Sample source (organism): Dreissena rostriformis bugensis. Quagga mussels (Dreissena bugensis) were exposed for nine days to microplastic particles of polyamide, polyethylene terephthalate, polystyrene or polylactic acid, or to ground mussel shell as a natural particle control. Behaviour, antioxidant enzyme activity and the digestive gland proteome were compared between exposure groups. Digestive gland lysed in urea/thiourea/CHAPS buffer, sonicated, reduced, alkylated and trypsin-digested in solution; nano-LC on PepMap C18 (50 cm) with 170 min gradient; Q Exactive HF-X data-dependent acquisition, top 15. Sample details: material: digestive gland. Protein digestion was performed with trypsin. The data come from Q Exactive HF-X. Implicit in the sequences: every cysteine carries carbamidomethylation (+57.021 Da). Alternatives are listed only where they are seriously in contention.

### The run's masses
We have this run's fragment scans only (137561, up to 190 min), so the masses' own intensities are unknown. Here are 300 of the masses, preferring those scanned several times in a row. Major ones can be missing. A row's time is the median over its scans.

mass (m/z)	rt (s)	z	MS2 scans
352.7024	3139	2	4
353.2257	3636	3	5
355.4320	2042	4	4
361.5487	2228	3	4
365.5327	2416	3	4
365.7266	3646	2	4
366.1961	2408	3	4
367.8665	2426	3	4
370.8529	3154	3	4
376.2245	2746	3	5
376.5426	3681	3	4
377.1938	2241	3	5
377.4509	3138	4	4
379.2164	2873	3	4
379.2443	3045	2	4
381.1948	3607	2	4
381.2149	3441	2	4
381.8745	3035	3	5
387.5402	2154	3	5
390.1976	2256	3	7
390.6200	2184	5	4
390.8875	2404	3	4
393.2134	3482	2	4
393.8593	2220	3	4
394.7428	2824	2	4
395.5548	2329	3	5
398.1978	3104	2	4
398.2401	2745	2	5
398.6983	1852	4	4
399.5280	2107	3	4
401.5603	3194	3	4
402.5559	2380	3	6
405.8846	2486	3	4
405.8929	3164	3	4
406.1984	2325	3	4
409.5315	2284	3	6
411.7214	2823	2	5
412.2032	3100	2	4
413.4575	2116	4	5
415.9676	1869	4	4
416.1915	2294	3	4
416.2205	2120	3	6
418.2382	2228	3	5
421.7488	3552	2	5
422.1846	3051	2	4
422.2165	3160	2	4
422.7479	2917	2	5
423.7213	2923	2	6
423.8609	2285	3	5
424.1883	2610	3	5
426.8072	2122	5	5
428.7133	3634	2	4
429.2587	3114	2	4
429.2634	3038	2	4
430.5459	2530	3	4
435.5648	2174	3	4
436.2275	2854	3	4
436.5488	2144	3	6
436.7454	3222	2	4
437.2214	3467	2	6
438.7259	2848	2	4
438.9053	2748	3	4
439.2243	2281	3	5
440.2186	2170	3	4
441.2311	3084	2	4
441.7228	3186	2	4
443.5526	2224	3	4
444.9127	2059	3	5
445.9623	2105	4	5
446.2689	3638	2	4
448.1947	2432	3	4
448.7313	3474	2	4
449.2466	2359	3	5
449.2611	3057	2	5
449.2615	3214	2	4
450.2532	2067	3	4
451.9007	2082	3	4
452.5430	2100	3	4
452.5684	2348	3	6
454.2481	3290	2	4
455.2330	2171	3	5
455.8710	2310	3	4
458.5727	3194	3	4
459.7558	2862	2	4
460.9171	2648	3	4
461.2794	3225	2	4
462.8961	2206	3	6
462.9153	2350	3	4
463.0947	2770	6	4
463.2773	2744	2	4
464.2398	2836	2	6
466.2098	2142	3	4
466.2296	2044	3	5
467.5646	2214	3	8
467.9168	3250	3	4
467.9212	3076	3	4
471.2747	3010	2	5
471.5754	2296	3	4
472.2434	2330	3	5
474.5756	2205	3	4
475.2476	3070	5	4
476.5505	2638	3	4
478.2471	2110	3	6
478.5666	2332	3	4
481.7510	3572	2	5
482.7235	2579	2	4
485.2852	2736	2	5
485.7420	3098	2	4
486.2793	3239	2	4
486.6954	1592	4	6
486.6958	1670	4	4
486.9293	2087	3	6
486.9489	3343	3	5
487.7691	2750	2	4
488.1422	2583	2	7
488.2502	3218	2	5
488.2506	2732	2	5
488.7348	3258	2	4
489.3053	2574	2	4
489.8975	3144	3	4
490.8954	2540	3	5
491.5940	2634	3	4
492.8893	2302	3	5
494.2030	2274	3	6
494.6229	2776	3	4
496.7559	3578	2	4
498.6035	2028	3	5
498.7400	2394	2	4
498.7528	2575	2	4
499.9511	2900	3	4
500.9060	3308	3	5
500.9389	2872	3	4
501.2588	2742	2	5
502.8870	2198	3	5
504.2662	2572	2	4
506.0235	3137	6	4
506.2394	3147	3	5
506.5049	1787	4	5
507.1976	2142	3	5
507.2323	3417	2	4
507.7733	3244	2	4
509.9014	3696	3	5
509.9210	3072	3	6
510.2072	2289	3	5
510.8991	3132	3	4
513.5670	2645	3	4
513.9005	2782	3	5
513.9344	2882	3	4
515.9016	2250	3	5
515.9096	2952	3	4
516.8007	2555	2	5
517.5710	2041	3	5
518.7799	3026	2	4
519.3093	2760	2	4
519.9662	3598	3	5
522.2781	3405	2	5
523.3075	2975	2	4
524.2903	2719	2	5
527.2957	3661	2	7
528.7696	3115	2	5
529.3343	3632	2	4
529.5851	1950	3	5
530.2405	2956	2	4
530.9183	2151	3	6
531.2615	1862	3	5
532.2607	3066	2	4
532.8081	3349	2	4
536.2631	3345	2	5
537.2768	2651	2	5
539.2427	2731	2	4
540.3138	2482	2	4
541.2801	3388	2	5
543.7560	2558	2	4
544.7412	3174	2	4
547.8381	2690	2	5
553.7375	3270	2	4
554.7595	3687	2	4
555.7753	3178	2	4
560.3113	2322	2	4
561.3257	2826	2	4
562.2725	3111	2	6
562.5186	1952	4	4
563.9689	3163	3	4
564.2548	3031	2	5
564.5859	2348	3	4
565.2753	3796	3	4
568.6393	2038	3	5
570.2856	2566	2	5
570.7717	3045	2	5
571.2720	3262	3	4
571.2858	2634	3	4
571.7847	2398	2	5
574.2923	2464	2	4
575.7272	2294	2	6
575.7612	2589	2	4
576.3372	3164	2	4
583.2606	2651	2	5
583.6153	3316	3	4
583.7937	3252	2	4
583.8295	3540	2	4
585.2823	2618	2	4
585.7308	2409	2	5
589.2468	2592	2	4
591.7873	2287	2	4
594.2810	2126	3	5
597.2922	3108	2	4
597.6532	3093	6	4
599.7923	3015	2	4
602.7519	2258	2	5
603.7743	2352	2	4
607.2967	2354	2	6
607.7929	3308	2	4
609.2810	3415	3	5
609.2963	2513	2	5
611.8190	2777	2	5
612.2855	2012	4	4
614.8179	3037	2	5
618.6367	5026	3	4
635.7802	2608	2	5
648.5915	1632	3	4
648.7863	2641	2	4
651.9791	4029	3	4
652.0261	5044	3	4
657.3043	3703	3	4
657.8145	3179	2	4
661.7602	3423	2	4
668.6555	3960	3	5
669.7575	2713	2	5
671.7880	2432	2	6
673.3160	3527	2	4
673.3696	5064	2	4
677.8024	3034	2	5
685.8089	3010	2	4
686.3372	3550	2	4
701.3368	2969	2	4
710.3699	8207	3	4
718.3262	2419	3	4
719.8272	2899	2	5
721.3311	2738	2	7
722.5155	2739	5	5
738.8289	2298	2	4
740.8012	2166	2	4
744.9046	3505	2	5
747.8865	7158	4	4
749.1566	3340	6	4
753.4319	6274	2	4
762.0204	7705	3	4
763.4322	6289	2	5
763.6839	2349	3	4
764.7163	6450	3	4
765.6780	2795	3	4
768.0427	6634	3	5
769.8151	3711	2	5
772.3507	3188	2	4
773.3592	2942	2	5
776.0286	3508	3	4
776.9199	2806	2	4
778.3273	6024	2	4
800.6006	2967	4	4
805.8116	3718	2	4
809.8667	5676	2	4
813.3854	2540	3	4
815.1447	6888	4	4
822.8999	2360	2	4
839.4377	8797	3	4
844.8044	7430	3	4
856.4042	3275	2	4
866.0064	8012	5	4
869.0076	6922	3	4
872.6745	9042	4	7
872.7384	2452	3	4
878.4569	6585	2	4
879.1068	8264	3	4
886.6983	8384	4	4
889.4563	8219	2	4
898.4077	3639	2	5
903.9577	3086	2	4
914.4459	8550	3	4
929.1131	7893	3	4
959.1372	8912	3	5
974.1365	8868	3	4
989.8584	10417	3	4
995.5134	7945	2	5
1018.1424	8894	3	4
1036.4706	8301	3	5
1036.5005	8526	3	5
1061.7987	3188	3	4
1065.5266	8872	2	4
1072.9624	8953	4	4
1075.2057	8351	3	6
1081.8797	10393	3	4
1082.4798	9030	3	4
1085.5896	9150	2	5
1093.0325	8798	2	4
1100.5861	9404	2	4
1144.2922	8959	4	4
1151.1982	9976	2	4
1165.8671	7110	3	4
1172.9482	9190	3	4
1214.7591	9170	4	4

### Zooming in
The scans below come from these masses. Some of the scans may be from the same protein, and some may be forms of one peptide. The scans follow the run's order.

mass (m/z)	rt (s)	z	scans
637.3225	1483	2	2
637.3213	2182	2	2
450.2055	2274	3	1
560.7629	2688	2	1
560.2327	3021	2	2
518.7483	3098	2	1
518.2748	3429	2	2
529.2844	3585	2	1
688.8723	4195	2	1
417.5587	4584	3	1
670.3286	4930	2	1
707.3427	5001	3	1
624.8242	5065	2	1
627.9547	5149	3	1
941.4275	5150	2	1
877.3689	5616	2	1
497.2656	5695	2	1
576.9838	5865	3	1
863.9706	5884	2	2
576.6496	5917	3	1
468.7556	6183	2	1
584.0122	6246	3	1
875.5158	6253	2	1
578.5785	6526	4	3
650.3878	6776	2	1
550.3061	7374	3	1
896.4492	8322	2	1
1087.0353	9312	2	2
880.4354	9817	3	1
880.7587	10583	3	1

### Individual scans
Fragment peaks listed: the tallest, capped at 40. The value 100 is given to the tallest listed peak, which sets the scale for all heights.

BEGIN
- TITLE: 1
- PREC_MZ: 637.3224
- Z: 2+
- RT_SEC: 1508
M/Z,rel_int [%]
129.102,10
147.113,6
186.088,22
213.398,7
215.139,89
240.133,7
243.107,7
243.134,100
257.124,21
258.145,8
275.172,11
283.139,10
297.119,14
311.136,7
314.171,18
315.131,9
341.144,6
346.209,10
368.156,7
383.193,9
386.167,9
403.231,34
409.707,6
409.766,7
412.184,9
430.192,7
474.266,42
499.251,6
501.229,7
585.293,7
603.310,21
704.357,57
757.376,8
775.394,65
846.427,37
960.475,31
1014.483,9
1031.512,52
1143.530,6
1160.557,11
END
Peak assignments:
147.113	y_1 +K
275.172	y_2 +Q
346.209	y_3 +A
403.231	y_4 +G
474.266	y_5 +A
603.310	y_6 +E
704.357	y_7 +T
775.394	y_8 +A
846.427	y_9 +A
960.475	y_10 +N
1031.512	y_11 +A
1160.557	y_12 +E
243.134	b_2 +IE
314.171	b_3 +A
499.251	b_5 +NA
129.102	y_1-H2O
258.145	y_2-NH3
585.293	y_6-H2O
1014.483	y_11-NH3
1143.530	y_12-NH3
215.139	a_2
186.088	internal AN
257.124	internal ANA
297.119	internal EAN-H2O
315.131	internal EAN
386.167	internal EANA
Leading candidate: IEANAATEAGAQK - confident, 99%
From: Uncharacterized protein (DPMN_173825, A0A9D4E5V6, Dreissena polymorpha)

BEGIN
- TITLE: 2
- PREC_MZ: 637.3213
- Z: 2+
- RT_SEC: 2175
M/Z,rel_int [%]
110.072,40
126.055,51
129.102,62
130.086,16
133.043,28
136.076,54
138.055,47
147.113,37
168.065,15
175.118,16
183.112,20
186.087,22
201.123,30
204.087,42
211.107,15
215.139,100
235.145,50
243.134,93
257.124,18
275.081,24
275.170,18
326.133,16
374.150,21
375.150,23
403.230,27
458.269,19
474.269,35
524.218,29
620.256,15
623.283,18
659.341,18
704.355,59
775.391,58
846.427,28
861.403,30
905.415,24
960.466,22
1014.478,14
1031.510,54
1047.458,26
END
Same precursor as scan 1, but 11 min later. Shared peaks include that scan's y_2, y_4, y_5, y_7, y_8, y_9, y_10 and y_11.
Peak assignments:
147.113	y_1 +K
275.170	y_2 +Q
403.230	y_4 +GA
474.269	y_5 +A
704.355	y_7 +TE
775.391	y_8 +A
846.427	y_9 +A
960.466	y_10 +N
1031.510	y_11 +A
243.134	b_2 +IE
129.102	y_1-H2O
130.086	y_1-NH3
1014.478	y_11-NH3
215.139	a_2
186.087	internal AN
257.124	internal ANA
Leading candidate: IEANAATEAGAQK - confident, 99%
From: Uncharacterized protein (DPMN_173825, A0A9D4E5V6, Dreissena polymorpha)

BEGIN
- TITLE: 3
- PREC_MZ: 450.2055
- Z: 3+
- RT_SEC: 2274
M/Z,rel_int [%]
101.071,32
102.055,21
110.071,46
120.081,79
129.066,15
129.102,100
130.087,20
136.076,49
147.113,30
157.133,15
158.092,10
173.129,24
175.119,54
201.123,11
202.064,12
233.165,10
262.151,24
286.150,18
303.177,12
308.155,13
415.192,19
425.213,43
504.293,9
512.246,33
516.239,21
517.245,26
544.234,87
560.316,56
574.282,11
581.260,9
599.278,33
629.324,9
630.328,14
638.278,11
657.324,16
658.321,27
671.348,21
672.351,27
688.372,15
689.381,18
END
Peak assignments:
175.119	y_1 +R
262.151	y_2 +S
425.213	y_3 +Y
512.246	y_4 +S
599.278	y_5 +S
544.234	b_9(2+)
158.092	y_1-NH3
102.055	E immonium
120.081	F immonium
136.076	Y immonium
Leading candidate: TKEEFDSSYSR - confident, 99%
From: peptidylprolyl isomerase (DPMN_095461, A0A9D4L7M0, Dreissena polymorpha)

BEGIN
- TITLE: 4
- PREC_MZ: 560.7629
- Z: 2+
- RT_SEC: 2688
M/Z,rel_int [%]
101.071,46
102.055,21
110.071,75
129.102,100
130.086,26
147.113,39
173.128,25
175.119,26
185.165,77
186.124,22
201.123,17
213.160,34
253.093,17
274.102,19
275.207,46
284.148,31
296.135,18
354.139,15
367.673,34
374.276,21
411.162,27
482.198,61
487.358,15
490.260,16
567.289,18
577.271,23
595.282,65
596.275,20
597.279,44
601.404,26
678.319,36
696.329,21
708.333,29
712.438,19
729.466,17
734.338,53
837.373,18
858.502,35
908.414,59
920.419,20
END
Peak assignments:
175.119	y_1 +R
597.279	y_4 +MQY
734.338	y_5 +H
367.673	y_5(2+)
274.102	b_3 +GDT
101.071	Q immonium
110.071	H immonium
Leading candidate: GDTLHMQYR - confident, 99%
From: peptidylprolyl isomerase (DPMN_095461, A0A9D4L7M0, Dreissena polymorpha)
Another precursor seems to contribute: TGHDALTQEQNLVKK/3 at m/z 561.30, with y_1 147.113, y_2 275.207, b_3 296.135, y_3 374.276, b_4 411.162, b_5 482.198, y_4 487.358, b_6 595.282, y_5 601.404, b_7 696.329, y_7 858.502

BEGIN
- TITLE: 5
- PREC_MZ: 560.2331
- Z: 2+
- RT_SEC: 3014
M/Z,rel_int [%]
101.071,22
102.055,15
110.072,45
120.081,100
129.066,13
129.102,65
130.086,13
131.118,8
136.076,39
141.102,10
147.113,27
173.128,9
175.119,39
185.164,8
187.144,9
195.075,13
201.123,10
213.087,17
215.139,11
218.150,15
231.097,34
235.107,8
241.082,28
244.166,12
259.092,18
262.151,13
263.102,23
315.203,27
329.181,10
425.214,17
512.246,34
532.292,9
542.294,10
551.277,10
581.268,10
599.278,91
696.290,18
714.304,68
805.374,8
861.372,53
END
Compared with scan 3, this peptide measures about 229.14 Da lighter. Recurring here: that scan's y_1, y_2, y_3, y_4 and y_5.
Peak assignments:
175.119	y_1 +R
262.151	y_2 +S
425.214	y_3 +Y
512.246	y_4 +S
599.278	y_5 +S
714.304	y_6 +D
861.372	y_7 +F
259.092	b_2 +EE
581.268	y_5-H2O
696.290	y_6-H2O
241.082	b_2-H2O
102.055	a_1
231.097	a_2
235.107	internal FD-CO
263.102	internal FD
120.081	F immonium
136.076	Y immonium
Leading candidate: EEFDSSYSR - confident, 99%
From: peptidylprolyl isomerase (DPMN_095461, A0A9D4L7M0, Dreissena polymorpha)

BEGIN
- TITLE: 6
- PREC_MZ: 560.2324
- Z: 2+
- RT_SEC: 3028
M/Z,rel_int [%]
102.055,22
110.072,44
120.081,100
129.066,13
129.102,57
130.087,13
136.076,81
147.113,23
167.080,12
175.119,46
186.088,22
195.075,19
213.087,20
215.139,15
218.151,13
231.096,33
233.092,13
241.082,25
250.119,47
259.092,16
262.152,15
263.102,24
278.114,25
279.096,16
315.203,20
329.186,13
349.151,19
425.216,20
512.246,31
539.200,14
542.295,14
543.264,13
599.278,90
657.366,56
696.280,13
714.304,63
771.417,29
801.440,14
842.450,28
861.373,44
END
Same precursor as scan 5 and at about the same time. Recurring here: that scan's b_2, y_1, y_2, y_3, y_4, y_5, y_6 and y_7.
Peak assignments:
175.119	y_1 +R
262.152	y_2 +S
425.216	y_3 +Y
512.246	y_4 +S
599.278	y_5 +S
714.304	y_6 +D
861.373	y_7 +F
259.092	b_2 +EE
241.082	b_2-H2O
102.055	a_1
231.096	a_2
263.102	internal FD
120.081	F immonium
136.076	Y immonium
Leading candidate: EEFDSSYSR - confident, 99%
From: peptidylprolyl isomerase (DPMN_095461, A0A9D4L7M0, Dreissena polymorpha)

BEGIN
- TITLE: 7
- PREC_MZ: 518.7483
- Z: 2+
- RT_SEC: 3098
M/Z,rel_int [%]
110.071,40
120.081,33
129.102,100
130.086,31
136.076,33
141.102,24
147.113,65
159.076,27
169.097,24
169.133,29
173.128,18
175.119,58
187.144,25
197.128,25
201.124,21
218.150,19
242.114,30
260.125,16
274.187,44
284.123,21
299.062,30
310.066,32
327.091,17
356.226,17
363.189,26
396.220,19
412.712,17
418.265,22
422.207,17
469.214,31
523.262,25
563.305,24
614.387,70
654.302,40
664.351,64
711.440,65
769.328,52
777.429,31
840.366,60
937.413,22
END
Peak assignments:
175.119	y_1 +R
523.262	y_5
654.302	y_6 +M
769.328	y_7 +D
840.366	y_8 +A
937.413	y_9 +P
469.214	y_9(2+)
197.128	b_2 +VP
169.133	a_2
284.123	internal PAD
136.076	Y immonium
Leading candidate: VPADMGYGAR - confident, 99%
From: peptidylprolyl isomerase (DPMN_095461, A0A9D4L7M0, Dreissena polymorpha)

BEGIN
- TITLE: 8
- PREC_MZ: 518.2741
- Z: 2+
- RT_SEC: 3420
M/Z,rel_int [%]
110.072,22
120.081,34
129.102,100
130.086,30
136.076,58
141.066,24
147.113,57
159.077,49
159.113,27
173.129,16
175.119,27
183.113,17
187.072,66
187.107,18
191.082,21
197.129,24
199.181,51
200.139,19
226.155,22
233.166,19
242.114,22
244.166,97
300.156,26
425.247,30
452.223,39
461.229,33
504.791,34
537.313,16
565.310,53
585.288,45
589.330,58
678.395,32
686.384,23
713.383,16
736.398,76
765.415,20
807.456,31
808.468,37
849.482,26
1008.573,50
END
Peak assignments: no ion series assigned
Leading candidate: no reliable match

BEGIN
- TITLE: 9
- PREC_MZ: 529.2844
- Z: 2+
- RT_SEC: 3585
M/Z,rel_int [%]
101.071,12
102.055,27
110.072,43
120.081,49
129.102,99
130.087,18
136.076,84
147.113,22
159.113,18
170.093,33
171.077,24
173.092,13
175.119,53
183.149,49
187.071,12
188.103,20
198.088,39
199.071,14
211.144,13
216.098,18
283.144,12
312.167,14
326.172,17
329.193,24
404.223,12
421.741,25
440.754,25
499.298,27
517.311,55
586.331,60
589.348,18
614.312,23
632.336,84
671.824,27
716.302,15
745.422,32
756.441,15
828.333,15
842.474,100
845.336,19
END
Peak assignments:
175.119	y_1 +R
404.223	y_3 +QT
517.311	y_4 +L
632.336	y_5 +D
745.422	y_6 +I
842.474	y_7 +P
421.741	y_7(2+)
216.098	b_2 +QS
499.298	y_4-H2O
198.088	b_2-H2O
199.071	b_2-NH3
101.071	a_1
188.103	a_2
326.172	internal PID
Leading candidate: QSPIDLQTR - confident, 99%
From: Carbonic anhydrase (DPMN_009041, A0A9D4MZB2, Dreissena polymorpha)

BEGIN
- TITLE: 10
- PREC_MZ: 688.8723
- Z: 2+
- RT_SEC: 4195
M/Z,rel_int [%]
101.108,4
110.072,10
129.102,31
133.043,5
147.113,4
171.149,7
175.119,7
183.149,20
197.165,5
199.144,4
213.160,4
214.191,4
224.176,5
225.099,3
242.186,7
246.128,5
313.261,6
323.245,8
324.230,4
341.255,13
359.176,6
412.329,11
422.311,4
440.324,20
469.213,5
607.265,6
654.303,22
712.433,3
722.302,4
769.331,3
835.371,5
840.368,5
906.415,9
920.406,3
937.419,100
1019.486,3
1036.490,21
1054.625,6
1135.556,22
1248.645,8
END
Relative to scan 7, the neutral mass is about 340.25 Da heavier. The peaks in common include scan 7's y_1, y_6, y_7, y_8, y_9 and y_9(2+).
Peak assignments:
175.119	y_1 +R
654.303	y_6
769.331	y_7 +D
840.368	y_8 +A
937.419	y_9 +P
469.213	y_9(2+)
1036.490	y_10 +V
1135.556	y_11 +V
1248.645	y_12 +L
242.186	b_2 +KL
341.255	b_3 +V
440.324	b_4 +V
224.176	b_2-H2O
323.245	b_3-H2O
324.230	b_3-NH3
422.311	b_4-H2O
101.108	a_1
214.191	a_2
313.261	a_3
412.329	a_4
171.149	internal VV-CO
199.144	internal VV
213.160	internal LV
Leading candidate: KLVVPADMGYGAR - confident, 99%
From: peptidylprolyl isomerase (DPMN_095461, A0A9D4L7M0, Dreissena polymorpha)

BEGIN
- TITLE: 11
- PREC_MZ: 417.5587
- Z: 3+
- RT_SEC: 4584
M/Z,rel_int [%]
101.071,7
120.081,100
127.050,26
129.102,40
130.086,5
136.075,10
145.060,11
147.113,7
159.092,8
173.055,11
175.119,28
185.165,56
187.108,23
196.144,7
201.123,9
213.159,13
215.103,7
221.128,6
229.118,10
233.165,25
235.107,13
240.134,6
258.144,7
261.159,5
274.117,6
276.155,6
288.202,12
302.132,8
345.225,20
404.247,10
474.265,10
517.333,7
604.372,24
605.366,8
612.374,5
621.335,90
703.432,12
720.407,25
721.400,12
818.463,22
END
Peak assignments:
147.113	y_1 +K
276.155	y_2 +E
404.247	y_3 +K
517.333	y_4 +L
703.432	y_6 +VS
818.463	y_7 +D
173.055	b_2 +GD
129.102	y_1-H2O
130.086	y_1-NH3
258.144	y_2-H2O
145.060	a_2
302.132	internal DVS
120.081	F immonium
Leading candidate: GDFIDVSLKEK - confident, 99%
From: 4Fe-4S ferredoxin-type domain-containing protein (DPMN_010177, A0A9D4N116, Dreissena polymorpha)

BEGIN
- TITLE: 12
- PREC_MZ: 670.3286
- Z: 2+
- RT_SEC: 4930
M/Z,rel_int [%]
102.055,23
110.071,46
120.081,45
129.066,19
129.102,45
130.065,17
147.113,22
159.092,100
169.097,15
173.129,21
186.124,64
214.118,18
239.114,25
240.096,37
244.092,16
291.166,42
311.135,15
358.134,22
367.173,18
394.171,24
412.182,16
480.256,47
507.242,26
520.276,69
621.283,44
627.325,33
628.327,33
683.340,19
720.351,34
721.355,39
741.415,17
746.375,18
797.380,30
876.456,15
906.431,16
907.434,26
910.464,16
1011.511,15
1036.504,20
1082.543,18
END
Peak assignments:
147.113	y_1 +K
520.276	y_4 +PFE
683.340	y_5 +Y
797.380	y_6 +N
910.464	y_7 +I
1011.511	y_8 +T
1082.543	y_9 +A
129.102	y_1-H2O
240.096	b_2-H2O
311.135	b_3-H2O
412.182	b_4-H2O
102.055	a_1
120.081	F immonium
Leading candidate: EQATINYPFEK - confident, 99%
From: 4Fe-4S ferredoxin-type domain-containing protein (DPMN_010177, A0A9D4N116, Dreissena polymorpha)

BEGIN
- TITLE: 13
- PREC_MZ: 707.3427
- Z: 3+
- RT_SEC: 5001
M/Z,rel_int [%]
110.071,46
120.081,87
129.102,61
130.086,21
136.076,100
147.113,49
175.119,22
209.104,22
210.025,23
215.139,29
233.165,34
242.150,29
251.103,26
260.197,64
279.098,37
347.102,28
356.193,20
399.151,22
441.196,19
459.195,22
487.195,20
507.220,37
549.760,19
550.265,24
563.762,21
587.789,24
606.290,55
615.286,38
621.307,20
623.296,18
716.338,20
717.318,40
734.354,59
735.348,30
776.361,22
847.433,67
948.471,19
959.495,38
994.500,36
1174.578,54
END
Peak assignments:
147.113	y_1 +K
260.197	y_2 +I
606.290	y_5 +CAD
734.354	y_6 +Q
847.433	y_7 +L
994.500	y_8 +F
279.098	b_2 +YD
487.195	b_4 +AH
615.286	b_5 +K
507.220	b_9(2+)
563.762	b_10(2+) +L
129.102	y_1-H2O
130.086	y_1-NH3
716.338	y_6-H2O
717.318	y_6-NH3
441.196	b_8-NH3(2+)
251.103	a_2
459.195	a_4
209.104	internal AH
242.150	internal LQ
347.102	internal CAD
399.151	internal PGED
110.071	H immonium
120.081	F immonium
136.076	Y immonium
Leading candidate: YDAHKPGEDLFLQCADIK - likely, 75%

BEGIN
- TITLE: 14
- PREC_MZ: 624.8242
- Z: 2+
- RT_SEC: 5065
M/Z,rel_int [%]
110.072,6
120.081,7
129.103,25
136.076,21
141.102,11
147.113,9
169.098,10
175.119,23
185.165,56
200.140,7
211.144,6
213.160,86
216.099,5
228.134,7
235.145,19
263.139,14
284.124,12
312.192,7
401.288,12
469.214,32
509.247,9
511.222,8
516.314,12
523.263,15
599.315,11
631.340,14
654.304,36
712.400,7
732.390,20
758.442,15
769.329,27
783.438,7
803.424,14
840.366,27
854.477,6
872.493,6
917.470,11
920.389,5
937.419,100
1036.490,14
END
Relative to scan 10, this peptide measures about 128.10 Da lighter. Recurring here: that scan's y_1, y_6, y_7, y_8, y_9, y_9(2+) and y_10. Moved by the same mass: that scan's b_3 to 213.160 (b_2 here).
Peak assignments:
175.119	y_1 +R
523.263	y_5
654.304	y_6 +M
769.329	y_7 +D
840.366	y_8 +A
937.419	y_9 +P
469.214	y_9(2+)
1036.490	y_10 +V
213.160	b_2 +LV
920.389	y_9-NH3
185.165	a_2
141.102	internal PA-CO
169.098	internal PA
284.124	internal PAD
136.076	Y immonium
Leading candidate: LVVPADMGYGAR - confident, 99%
From: peptidylprolyl isomerase (DPMN_095461, A0A9D4L7M0, Dreissena polymorpha)

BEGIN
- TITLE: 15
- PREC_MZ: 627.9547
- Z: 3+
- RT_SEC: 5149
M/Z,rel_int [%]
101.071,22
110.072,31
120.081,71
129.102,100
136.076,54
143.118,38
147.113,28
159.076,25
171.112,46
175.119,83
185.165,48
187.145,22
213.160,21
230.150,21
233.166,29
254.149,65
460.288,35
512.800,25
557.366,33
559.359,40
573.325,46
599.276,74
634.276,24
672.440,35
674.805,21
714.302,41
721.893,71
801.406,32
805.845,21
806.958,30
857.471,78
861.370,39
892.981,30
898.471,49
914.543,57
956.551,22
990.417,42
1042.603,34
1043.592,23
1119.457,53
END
Compared with scan 5, this peptide measures about 762.39 Da heavier. Shared peaks include scan 5's y_1, y_5, y_6 and y_7.
Peak assignments:
175.119	y_1 +R
599.276	y_5
714.302	y_6 +D
861.370	y_7 +F
990.417	y_8 +E
1119.457	y_9 +E
674.805	y_11(2+) +TK
805.845	y_13(2+) +FD
159.076	b_2 +GT
254.149	b_3-H2O
120.081	F immonium
136.076	Y immonium
Leading candidate: GTLFDTKEEFDSSYSR - confident, 99%
From: peptidylprolyl isomerase (DPMN_095461, A0A9D4L7M0, Dreissena polymorpha)

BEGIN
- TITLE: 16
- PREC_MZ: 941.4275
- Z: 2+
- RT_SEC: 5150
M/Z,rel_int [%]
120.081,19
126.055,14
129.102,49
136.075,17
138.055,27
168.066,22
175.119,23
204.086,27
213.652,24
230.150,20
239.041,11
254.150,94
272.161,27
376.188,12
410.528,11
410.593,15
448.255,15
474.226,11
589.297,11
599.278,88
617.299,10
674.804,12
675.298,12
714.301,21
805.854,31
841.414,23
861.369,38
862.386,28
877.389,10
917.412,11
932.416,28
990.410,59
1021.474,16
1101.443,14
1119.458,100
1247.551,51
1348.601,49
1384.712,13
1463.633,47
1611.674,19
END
The same neutral mass as scan 15, in a different charge state and at about the same time. Recurring here: scan 15's y_1, y_5, y_6, y_7, y_8, y_9, y_11(2+) and y_13(2+).
Peak assignments:
175.119	y_1 +R
599.278	y_5
714.301	y_6 +D
861.369	y_7 +F
990.410	y_8 +E
1119.458	y_9 +E
1247.551	y_10 +K
1348.601	y_11 +T
674.804	y_11(2+)
1463.633	y_12 +D
805.854	y_13(2+) +F
862.386	y_14(2+) +L
272.161	b_3 +GTL
1021.474	b_9
1101.443	y_9-H2O
254.150	b_3-H2O
617.299	b_6-H2O
932.416	precursor-H2O(2+)
230.150	internal TK
376.188	internal LFD
120.081	F immonium
136.075	Y immonium
Leading candidate: GTLFDTKEEFDSSYSR - confident, 99%
From: peptidylprolyl isomerase (DPMN_095461, A0A9D4L7M0, Dreissena polymorpha)

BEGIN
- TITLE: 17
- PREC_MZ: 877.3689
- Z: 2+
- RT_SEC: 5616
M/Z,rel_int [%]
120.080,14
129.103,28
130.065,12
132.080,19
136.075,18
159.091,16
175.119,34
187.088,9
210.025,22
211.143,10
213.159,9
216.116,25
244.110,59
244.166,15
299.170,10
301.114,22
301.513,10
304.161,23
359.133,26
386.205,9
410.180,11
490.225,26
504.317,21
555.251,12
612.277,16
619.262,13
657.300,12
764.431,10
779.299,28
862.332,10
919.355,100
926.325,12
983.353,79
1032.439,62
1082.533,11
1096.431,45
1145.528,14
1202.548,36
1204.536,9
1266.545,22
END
Peak assignments:
175.119	y_1 +R
304.161	y_2 +E
490.225	y_4 +GE
619.262	y_5 +E
779.299	y_6 +C
926.325	y_7 +M(+15.99)
983.353	y_8 +G
1096.431	y_9 +L
1266.545	y_11 +GL
244.110	b_2 +GW
359.133	b_3 +D
657.300	b_6 +QGL
862.332	y_7-CH4SO
919.355	y_8-CH4SO
1032.439	y_9-CH4SO
1145.528	y_10-CH4SO
1202.548	y_11-CH4SO
216.116	a_2
299.170	internal QGL
301.114	internal DQG
159.091	W immonium
Leading candidate: GWDQGLLGM(+15.99)CEGEER as its M+1 isotope - confident, 99%
From: peptidylprolyl isomerase (DPMN_095461, A0A9D4L7M0, Dreissena polymorpha)

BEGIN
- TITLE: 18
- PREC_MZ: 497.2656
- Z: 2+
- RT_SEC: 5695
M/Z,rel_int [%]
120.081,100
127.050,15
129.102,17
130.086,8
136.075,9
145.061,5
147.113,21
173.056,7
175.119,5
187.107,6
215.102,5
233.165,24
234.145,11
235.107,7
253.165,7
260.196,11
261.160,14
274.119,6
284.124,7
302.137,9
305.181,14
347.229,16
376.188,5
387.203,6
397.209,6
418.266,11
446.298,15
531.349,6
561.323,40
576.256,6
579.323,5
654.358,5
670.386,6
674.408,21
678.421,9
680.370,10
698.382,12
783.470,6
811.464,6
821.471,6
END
Against scan 11, the neutral mass is about 257.14 Da lighter. Shared peaks include that scan's b_2 and y_1. Shifted by that mass: that scan's y_4 to 260.196 (y_2 here), y_6 to 446.298 (y_4 here), y_7 to 561.323 (y_5 here).
Peak assignments:
147.113	y_1 +K
260.196	y_2 +L
347.229	y_3 +S
446.298	y_4 +V
561.323	y_5 +D
674.408	y_6 +I
821.471	y_7 +F
173.056	b_2 +GD
129.102	y_1-H2O
130.086	y_1-NH3
145.061	a_2
187.107	internal VS
215.102	internal DV
233.165	internal FI-CO
261.160	internal FI
376.188	internal DFI
120.081	F immonium
Leading candidate: GDFIDVSLK - confident, 99%
From: 4Fe-4S ferredoxin-type domain-containing protein (DPMN_010177, A0A9D4N116, Dreissena polymorpha)

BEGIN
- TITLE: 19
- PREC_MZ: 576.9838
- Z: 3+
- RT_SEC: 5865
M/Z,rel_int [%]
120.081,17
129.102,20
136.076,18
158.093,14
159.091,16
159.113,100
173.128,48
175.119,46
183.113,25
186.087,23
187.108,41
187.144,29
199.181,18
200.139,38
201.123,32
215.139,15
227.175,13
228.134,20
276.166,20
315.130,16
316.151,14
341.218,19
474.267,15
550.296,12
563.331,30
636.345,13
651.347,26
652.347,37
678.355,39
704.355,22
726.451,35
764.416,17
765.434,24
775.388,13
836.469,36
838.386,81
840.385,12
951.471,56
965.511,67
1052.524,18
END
Peak assignments:
474.267	y_5
704.355	y_7 +TE
775.388	y_8 +A
228.134	b_2 +NL
341.218	b_3 +I
129.102	y_1-H2O
200.139	a_2
Leading candidate: NLILIEANAATEAGAQK as its M+2 isotope - probable, 85%
From: Uncharacterized protein (DPMN_173825, A0A9D4E5V6, Dreissena polymorpha)

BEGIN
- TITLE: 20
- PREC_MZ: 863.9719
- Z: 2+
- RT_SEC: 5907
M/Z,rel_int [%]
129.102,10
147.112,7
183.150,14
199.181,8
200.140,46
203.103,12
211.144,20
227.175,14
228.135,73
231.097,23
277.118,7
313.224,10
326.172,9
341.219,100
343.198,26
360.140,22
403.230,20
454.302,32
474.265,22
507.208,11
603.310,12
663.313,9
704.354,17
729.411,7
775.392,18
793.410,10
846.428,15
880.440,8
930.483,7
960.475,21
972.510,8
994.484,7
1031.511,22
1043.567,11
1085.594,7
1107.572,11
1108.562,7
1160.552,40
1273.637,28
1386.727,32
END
Compared with scan 1, this peptide measures about 453.30 Da heavier. The peaks in common include that scan's y_5, y_6, y_7, y_8, y_9, y_10, y_11 and y_12.
Peak assignments:
147.112	y_1 +K
403.230	y_4 +GAQ
474.265	y_5 +A
603.310	y_6 +E
704.354	y_7 +T
775.392	y_8 +A
846.428	y_9 +A
960.475	y_10 +N
1031.511	y_11 +A
1160.552	y_12 +E
1273.637	y_13 +I
1386.727	y_14 +L
228.135	b_2 +NL
341.219	b_3 +I
454.302	b_4 +L
129.102	y_1-H2O
200.140	a_2
313.224	a_3
199.181	internal LI-CO
227.175	internal LI
Leading candidate: NLILIEANAATEAGAQK - confident, 99%
From: Uncharacterized protein (DPMN_173825, A0A9D4E5V6, Dreissena polymorpha)
Another precursor seems to contribute: TEEFIINSPTLTSM(+15.99)K/2 at m/z 863.93, with b_2 231.097, b_3 360.140, b_4 507.208, y_7 793.410, y_8 880.440, y_9 994.484, y_10 1107.572

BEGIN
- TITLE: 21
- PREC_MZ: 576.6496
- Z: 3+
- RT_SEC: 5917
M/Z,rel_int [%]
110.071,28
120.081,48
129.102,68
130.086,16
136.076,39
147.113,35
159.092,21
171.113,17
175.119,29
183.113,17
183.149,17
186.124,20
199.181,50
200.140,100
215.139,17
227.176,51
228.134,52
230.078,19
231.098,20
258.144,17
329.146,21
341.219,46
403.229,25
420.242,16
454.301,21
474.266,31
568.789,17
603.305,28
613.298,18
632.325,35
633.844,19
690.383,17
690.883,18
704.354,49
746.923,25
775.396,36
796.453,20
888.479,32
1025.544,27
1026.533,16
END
Peak assignments:
147.113	y_1 +K
403.229	y_4 +GAQ
474.266	y_5 +A
603.305	y_6 +E
704.354	y_7 +T
775.396	y_8 +A
228.134	b_2 +NL
341.219	b_3 +I
454.301	b_4 +L
129.102	y_1-H2O
130.086	y_1-NH3
258.144	y_2-NH3
200.140	a_2
329.146	internal EAGA
Leading candidate: NLILIEANAATEAGAQK as its M+1 isotope - confident, 98%
From: Uncharacterized protein (DPMN_173825, A0A9D4E5V6, Dreissena polymorpha)

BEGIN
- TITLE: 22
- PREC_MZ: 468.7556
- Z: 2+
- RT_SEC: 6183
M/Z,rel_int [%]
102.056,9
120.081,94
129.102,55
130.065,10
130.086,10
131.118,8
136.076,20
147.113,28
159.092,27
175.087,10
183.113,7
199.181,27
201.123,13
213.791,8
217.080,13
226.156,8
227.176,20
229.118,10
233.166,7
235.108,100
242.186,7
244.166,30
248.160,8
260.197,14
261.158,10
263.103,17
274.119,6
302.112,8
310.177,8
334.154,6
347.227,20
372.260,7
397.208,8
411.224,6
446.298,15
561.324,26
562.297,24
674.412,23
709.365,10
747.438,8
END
Relative to scan 18, the neutral mass is about 57.02 Da lighter. The peaks in common include that scan's y_1, y_2, y_3, y_4, y_5 and y_6.
Peak assignments:
147.113	y_1 +K
260.197	y_2 +L
347.227	y_3 +S
446.298	y_4 +V
561.324	y_5 +D
674.412	y_6 +I
263.103	b_2 +DF
129.102	y_1-H2O
130.086	y_1-NH3
242.186	y_2-H2O
235.108	a_2
183.113	internal SL-H2O
201.123	internal SL
229.118	internal ID
233.166	internal FI-CO
261.158	internal FI
120.081	F immonium
Leading candidate: DFIDVSLK - confident, 99%
From: 4Fe-4S ferredoxin-type domain-containing protein (DPMN_010177, A0A9D4N116, Dreissena polymorpha)

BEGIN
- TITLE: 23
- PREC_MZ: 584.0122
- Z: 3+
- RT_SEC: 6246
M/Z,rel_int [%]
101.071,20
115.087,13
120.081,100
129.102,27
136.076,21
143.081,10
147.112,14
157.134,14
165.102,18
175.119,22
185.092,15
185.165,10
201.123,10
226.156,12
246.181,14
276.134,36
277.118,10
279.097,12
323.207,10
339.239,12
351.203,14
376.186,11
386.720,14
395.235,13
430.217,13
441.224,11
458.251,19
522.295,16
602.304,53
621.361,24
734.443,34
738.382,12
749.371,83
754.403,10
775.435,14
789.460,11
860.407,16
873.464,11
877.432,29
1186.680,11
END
Peak assignments:
147.112	y_1 +K
246.181	y_2 +V
522.295	y_4 +FE
621.361	y_5 +V
734.443	y_6 +L
1186.680	y_11
129.102	y_1-H2O
101.071	a_2
323.207	internal PPK
339.239	internal PKI
376.186	internal VFE
120.081	F immonium
Leading candidate: GAPPKIPANAVLVFEVK - probable, 90%
From: peptidylprolyl isomerase (DPMN_095461, A0A9D4L7M0, Dreissena polymorpha)

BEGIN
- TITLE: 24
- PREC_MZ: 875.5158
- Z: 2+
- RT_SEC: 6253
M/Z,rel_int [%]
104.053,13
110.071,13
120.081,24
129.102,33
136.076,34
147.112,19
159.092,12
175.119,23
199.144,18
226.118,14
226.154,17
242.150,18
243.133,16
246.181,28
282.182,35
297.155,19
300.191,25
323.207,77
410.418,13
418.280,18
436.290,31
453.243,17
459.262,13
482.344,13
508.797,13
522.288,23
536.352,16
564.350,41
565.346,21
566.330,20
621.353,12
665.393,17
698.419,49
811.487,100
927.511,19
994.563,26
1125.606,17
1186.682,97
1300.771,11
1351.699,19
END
Same neutral mass as scan 23, at another charge and at about the same time. The peaks in common include that scan's y_1, y_2, y_4 and y_11.
Peak assignments:
147.112	y_1 +K
246.181	y_2 +V
522.288	y_4 +FE
1186.682	y_11
811.487	y_15(2+)
226.118	b_3 +GAP
564.350	b_6 +PKI
459.262	b_10(2+)
508.797	b_11(2+) +V
129.102	y_1-H2O
536.352	a_6
282.182	internal IPA
323.207	internal PPK
436.290	internal PPKI
453.243	internal PANAV
566.330	internal PANAVL
120.081	F immonium
Leading candidate: GAPPKIPANAVLVFEVK - confident, 99%
From: peptidylprolyl isomerase (DPMN_095461, A0A9D4L7M0, Dreissena polymorpha)

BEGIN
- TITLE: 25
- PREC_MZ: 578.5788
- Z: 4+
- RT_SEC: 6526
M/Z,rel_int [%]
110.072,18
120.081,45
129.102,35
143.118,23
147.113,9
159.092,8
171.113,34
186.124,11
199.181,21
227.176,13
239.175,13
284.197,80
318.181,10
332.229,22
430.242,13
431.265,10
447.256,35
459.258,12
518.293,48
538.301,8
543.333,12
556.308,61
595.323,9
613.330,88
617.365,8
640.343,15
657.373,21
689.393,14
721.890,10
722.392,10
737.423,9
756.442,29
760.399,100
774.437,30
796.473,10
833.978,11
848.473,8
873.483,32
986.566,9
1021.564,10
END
Peak assignments:
147.113	y_1 +K
518.293	y_5
1021.564	y_9
721.890	y_13(2+)
186.124	b_2 +KG
430.242	b_4 +PF
543.333	b_5 +L
657.373	b_6 +N
756.442	b_7 +V
689.393	b_13(2+)
722.392	b_20(3+)
129.102	y_1-H2O
459.258	y_8-NH3(2+)
640.343	b_6-NH3
737.423	b_14-NH3(2+)
318.181	internal FVA
110.072	H immonium
120.081	F immonium
Leading candidate: KGPFLNVLNGIHSLRFVANSK - likely, 75%

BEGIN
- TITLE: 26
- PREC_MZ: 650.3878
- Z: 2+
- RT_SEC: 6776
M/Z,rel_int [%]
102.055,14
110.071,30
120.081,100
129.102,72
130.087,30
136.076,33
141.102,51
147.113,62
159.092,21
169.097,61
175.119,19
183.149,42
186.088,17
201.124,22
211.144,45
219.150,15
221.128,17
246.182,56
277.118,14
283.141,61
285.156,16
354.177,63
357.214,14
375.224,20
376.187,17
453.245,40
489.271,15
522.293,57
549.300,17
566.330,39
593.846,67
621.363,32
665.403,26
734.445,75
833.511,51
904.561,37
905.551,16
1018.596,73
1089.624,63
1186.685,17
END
Compared with scan 23, the neutral mass is about 450.25 Da lighter. Recurring here: that scan's y_1, y_2, y_4, y_5, y_6 and y_11.
Peak assignments:
147.113	y_1 +K
246.182	y_2 +V
375.224	y_3 +E
522.293	y_4 +F
621.363	y_5 +V
734.445	y_6 +L
833.511	y_7 +V
1018.596	y_9 +NA
1089.624	y_10 +A
1186.685	y_11 +P
593.846	y_11(2+)
211.144	b_2 +IP
566.330	b_6
129.102	y_1-H2O
130.087	y_1-NH3
357.214	y_3-H2O
549.300	b_6-NH3
183.149	a_2
141.102	internal PA-CO
169.097	internal PA
186.088	internal AN
277.118	internal FE
283.141	internal PAN
285.156	internal NAV
354.177	internal PANA
376.187	internal VFE
453.245	internal PANAV
489.271	internal LVFE
102.055	E immonium
120.081	F immonium
Leading candidate: IPANAVLVFEVK - confident, 99%
From: peptidylprolyl isomerase (DPMN_095461, A0A9D4L7M0, Dreissena polymorpha)

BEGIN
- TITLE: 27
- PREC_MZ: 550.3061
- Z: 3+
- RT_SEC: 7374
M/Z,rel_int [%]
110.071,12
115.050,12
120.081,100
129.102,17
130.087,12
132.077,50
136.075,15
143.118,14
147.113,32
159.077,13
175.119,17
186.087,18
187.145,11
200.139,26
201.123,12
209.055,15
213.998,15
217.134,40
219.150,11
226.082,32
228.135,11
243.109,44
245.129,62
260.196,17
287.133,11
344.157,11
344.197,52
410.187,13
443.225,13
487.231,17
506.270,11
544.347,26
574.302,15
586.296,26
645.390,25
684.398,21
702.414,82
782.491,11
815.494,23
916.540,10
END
Peak assignments:
147.113	y_1 +K
260.196	y_2 +I
544.347	y_5 +GQV
645.390	y_6 +T
702.414	y_7 +G
815.494	y_8 +L
916.540	y_9 +T
243.109	b_2 +NQ
487.231	b_4 +PF
586.296	b_5 +V
129.102	y_1-H2O
130.087	y_1-NH3
684.398	y_7-H2O
226.082	b_2-NH3
159.077	internal GT
186.087	internal GQ
200.139	internal QV-CO
217.134	internal PF-CO
228.135	internal QV
245.129	internal PF
287.133	internal TGQ
344.157	internal GTGQ
344.197	internal PFV
120.081	F immonium
Leading candidate: NQPFVFTLGTGQVIK - confident, 99%
From: peptidylprolyl isomerase (DPMN_095461, A0A9D4L7M0, Dreissena polymorpha)

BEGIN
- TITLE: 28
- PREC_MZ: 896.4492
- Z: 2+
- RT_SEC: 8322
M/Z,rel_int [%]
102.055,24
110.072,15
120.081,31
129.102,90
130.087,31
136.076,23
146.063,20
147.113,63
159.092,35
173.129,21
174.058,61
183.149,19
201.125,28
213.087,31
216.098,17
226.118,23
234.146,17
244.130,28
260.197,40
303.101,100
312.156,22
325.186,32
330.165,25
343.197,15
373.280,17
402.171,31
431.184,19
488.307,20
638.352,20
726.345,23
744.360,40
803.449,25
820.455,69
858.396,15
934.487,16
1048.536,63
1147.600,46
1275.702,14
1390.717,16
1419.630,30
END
Peak assignments:
147.113	y_1 +K
260.197	y_2 +I
373.280	y_3 +I
488.307	y_4 +D
803.449	y_7 +SLD
934.487	y_8 +M
1048.536	y_9 +N
1147.600	y_10 +V
1275.702	y_11 +K
638.352	y_11(2+)
1390.717	y_12 +D
174.058	b_1 +(+42.01)-M
303.101	b_2 +E
402.171	b_3 +V
744.360	b_6 +DKV
858.396	b_7 +N
129.102	y_1-H2O
130.087	y_1-NH3
726.345	b_6-H2O
146.063	a_1
173.129	internal SL-CO
201.125	internal SL
244.130	internal DK
343.197	internal VDK
102.055	E immonium
Leading candidate: (+42.01)-MEVDKVNMSLDDIIK - confident, 99%
From: Forty-two-three domain-containing protein 1 (DPMN_132417, A0A9D4FWP6, Dreissena polymorpha)

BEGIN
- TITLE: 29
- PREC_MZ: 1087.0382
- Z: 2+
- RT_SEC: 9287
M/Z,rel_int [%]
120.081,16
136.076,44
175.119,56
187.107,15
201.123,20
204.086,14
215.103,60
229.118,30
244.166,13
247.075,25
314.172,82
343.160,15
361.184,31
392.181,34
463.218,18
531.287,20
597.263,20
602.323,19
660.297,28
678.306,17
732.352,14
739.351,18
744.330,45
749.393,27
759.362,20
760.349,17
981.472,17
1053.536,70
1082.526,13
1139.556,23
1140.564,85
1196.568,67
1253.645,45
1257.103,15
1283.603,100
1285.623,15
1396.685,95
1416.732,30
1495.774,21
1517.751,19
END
Peak assignments:
175.119	y_1 +R
597.263	y_5
744.330	y_6 +F
1053.536	y_9 +PLV
1140.564	y_10 +S
1253.645	y_11 +L
1416.732	y_12 +Y
1517.751	y_13 +T
215.103	b_2 +DV
314.172	b_3 +V
187.107	a_2
201.123	internal LS
343.160	internal VDQ
120.081	F immonium
136.076	Y immonium
Leading candidate: DVVVDQTYLSPLVFSGYDR - confident, 99%
From: Carbonic anhydrase (DPMN_009041, A0A9D4MZB2, Dreissena polymorpha)

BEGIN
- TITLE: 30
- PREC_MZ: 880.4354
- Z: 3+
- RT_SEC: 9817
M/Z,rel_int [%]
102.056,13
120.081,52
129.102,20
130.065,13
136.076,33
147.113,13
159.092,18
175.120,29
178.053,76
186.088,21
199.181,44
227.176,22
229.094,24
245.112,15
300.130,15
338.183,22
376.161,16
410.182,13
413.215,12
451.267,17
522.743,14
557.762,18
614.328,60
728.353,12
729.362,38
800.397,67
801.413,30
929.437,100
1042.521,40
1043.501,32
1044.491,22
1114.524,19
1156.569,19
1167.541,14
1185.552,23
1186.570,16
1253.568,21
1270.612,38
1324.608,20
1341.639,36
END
Peak assignments:
175.120	y_1 +R
338.183	y_2 +Y
451.267	y_3 +L
614.328	y_4 +Y
729.362	y_5 +D
800.397	y_6 +A
929.437	y_7 +E
1042.521	y_8 +L
1156.569	y_9 +N
1270.612	y_10 +N
1341.639	y_11 +A
227.176	b_2 +LL
728.353	b_7
1114.524	b_10 +WEA
1185.552	b_11 +A
1253.568	y_10-NH3
1324.608	y_11-NH3
1167.541	b_11-H2O
199.181	a_2
186.088	internal AN
229.094	internal NN
300.130	internal ANN
413.215	internal IANN
102.056	E immonium
136.076	Y immonium
159.092	W immonium
Leading candidate: LLSNGDQWEAAIANNLEADYLYR - probable, 90%
From: 4Fe-4S ferredoxin-type domain-containing protein (DPMN_010177, A0A9D4N116, Dreissena polymorpha)

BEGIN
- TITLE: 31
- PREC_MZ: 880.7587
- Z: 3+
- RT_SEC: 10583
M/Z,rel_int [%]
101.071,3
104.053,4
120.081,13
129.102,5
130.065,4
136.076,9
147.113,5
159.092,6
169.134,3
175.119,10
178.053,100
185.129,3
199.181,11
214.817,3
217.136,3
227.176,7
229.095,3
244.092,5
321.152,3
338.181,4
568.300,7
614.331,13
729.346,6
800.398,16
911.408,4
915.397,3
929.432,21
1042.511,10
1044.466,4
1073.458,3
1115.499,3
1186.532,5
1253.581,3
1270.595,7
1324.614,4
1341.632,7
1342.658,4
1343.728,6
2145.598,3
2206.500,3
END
Relative to scan 30, the neutral mass is about 0.97 Da heavier. The peaks in common include scan 30's y_1, y_2, y_4, y_6, y_7, y_8, y_10 and y_11. Shifted by that mass: that scan's b_10 to 1115.499, b_11 to 1186.532.
Peak assignments:
175.119	y_1 +R
338.181	y_2 +Y
614.331	y_4 +YL
800.398	y_6 +AD
929.432	y_7 +E
1042.511	y_8 +L
1270.595	y_10 +NN
1341.632	y_11 +A
227.176	b_2 +LL
729.346	b_7
1044.466	b_9 +WE
1115.499	b_10 +A
1186.532	b_11 +A
321.152	y_2-NH3
911.408	y_7-H2O
1253.581	y_10-NH3
1324.614	y_11-NH3
199.181	a_2
185.129	internal AI
229.095	internal NN
244.092	internal DQ
101.071	Q immonium
136.076	Y immonium
159.092	W immonium
Leading candidate: LLSN(+0.98)GDQWEAAIANNLEADYLYR - probable, 90%; else LLSNGDQ(+0.98)WEAAIANNLEADYLYR - unlikely, 10%
The fragments leave the site open.
From: 4Fe-4S ferredoxin-type domain-containing protein (DPMN_010177, A0A9D4N116, Dreissena polymorpha)

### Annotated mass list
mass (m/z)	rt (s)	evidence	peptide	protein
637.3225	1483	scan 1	IEANAATEAGAQK	Uncharacterized protein (A0A9D4E5V6)
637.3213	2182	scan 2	IEANAATEAGAQK	Uncharacterized protein (A0A9D4E5V6)
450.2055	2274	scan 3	TKEEFDSSYSR	peptidylprolyl isomerase (A0A9D4L7M0)
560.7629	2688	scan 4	GDTLHMQYR	peptidylprolyl isomerase (A0A9D4L7M0)
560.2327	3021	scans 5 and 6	EEFDSSYSR	peptidylprolyl isomerase (A0A9D4L7M0)
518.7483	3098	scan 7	VPADMGYGAR	peptidylprolyl isomerase (A0A9D4L7M0)
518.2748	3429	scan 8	unassigned	-
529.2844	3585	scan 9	QSPIDLQTR	Carbonic anhydrase (A0A9D4MZB2)
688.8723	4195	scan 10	KLVVPADMGYGAR	peptidylprolyl isomerase (A0A9D4L7M0)
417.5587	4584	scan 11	GDFIDVSLKEK	4Fe-4S ferredoxin-type domain-containing protein (A0A9D4N116)
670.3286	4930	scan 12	EQATINYPFEK	4Fe-4S ferredoxin-type domain-containing protein (A0A9D4N116)
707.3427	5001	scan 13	YDAHKPGEDLFLQCADIK (uncertain)	-
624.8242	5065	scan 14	LVVPADMGYGAR	peptidylprolyl isomerase (A0A9D4L7M0)
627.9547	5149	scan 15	GTLFDTKEEFDSSYSR	peptidylprolyl isomerase (A0A9D4L7M0)
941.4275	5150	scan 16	GTLFDTKEEFDSSYSR	peptidylprolyl isomerase (A0A9D4L7M0)
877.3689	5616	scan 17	GWDQGLLGM(+15.99)CEGEER as its M+1 isotope	peptidylprolyl isomerase (A0A9D4L7M0)
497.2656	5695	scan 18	GDFIDVSLK	4Fe-4S ferredoxin-type domain-containing protein (A0A9D4N116)
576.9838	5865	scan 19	NLILIEANAATEAGAQK as its M+2 isotope	Uncharacterized protein (A0A9D4E5V6)
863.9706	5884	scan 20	NLILIEANAATEAGAQK	Uncharacterized protein (A0A9D4E5V6)
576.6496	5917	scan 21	NLILIEANAATEAGAQK as its M+1 isotope	Uncharacterized protein (A0A9D4E5V6)
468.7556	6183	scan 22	DFIDVSLK	4Fe-4S ferredoxin-type domain-containing protein (A0A9D4N116)
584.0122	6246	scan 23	GAPPKIPANAVLVFEVK	peptidylprolyl isomerase (A0A9D4L7M0)
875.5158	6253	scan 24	GAPPKIPANAVLVFEVK	peptidylprolyl isomerase (A0A9D4L7M0)
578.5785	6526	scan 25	KGPFLNVLNGIHSLRFVANSK (uncertain)	-
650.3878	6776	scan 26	IPANAVLVFEVK	peptidylprolyl isomerase (A0A9D4L7M0)
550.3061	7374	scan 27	NQPFVFTLGTGQVIK	peptidylprolyl isomerase (A0A9D4L7M0)
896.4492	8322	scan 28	(+42.01)-MEVDKVNMSLDDIIK	Forty-two-three domain-containing protein 1 (A0A9D4FWP6)
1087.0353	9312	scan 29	DVVVDQTYLSPLVFSGYDR	Carbonic anhydrase (A0A9D4MZB2)
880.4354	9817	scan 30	LLSNGDQWEAAIANNLEADYLYR	4Fe-4S ferredoxin-type domain-containing protein (A0A9D4N116)
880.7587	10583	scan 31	LLSN(+0.98)GDQWEAAIANNLEADYLYR (site uncertain)	4Fe-4S ferredoxin-type domain-containing protein (A0A9D4N116)

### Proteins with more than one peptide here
- Scans 1, 2, 19, 20 and 21: 2 peptides of Uncharacterized protein (DPMN_173825, A0A9D4E5V6, Dreissena polymorpha). These scans cover residues 56-72 of its 245 residues.
- Scans 3, 4, 5, 6, 7, 10, 14, 15, 16, 17, 23, 24, 26 and 27: 11 peptides of peptidylprolyl isomerase (DPMN_095461, A0A9D4L7M0, Dreissena polymorpha). These scans cover residues 47-131 of its 141 residues.
- Scans 9 and 29: 2 peptides of Carbonic anhydrase (DPMN_009041, A0A9D4MZB2, Dreissena polymorpha). These scans cover residues 48-75 of its 331 residues.
- Scans 11, 12, 18, 22, 30 and 31: 5 peptides of 4Fe-4S ferredoxin-type domain-containing protein (DPMN_010177, A0A9D4N116, Dreissena polymorpha). These scans cover residues 34-44, 81-91 and 191-213 of its 213 residues.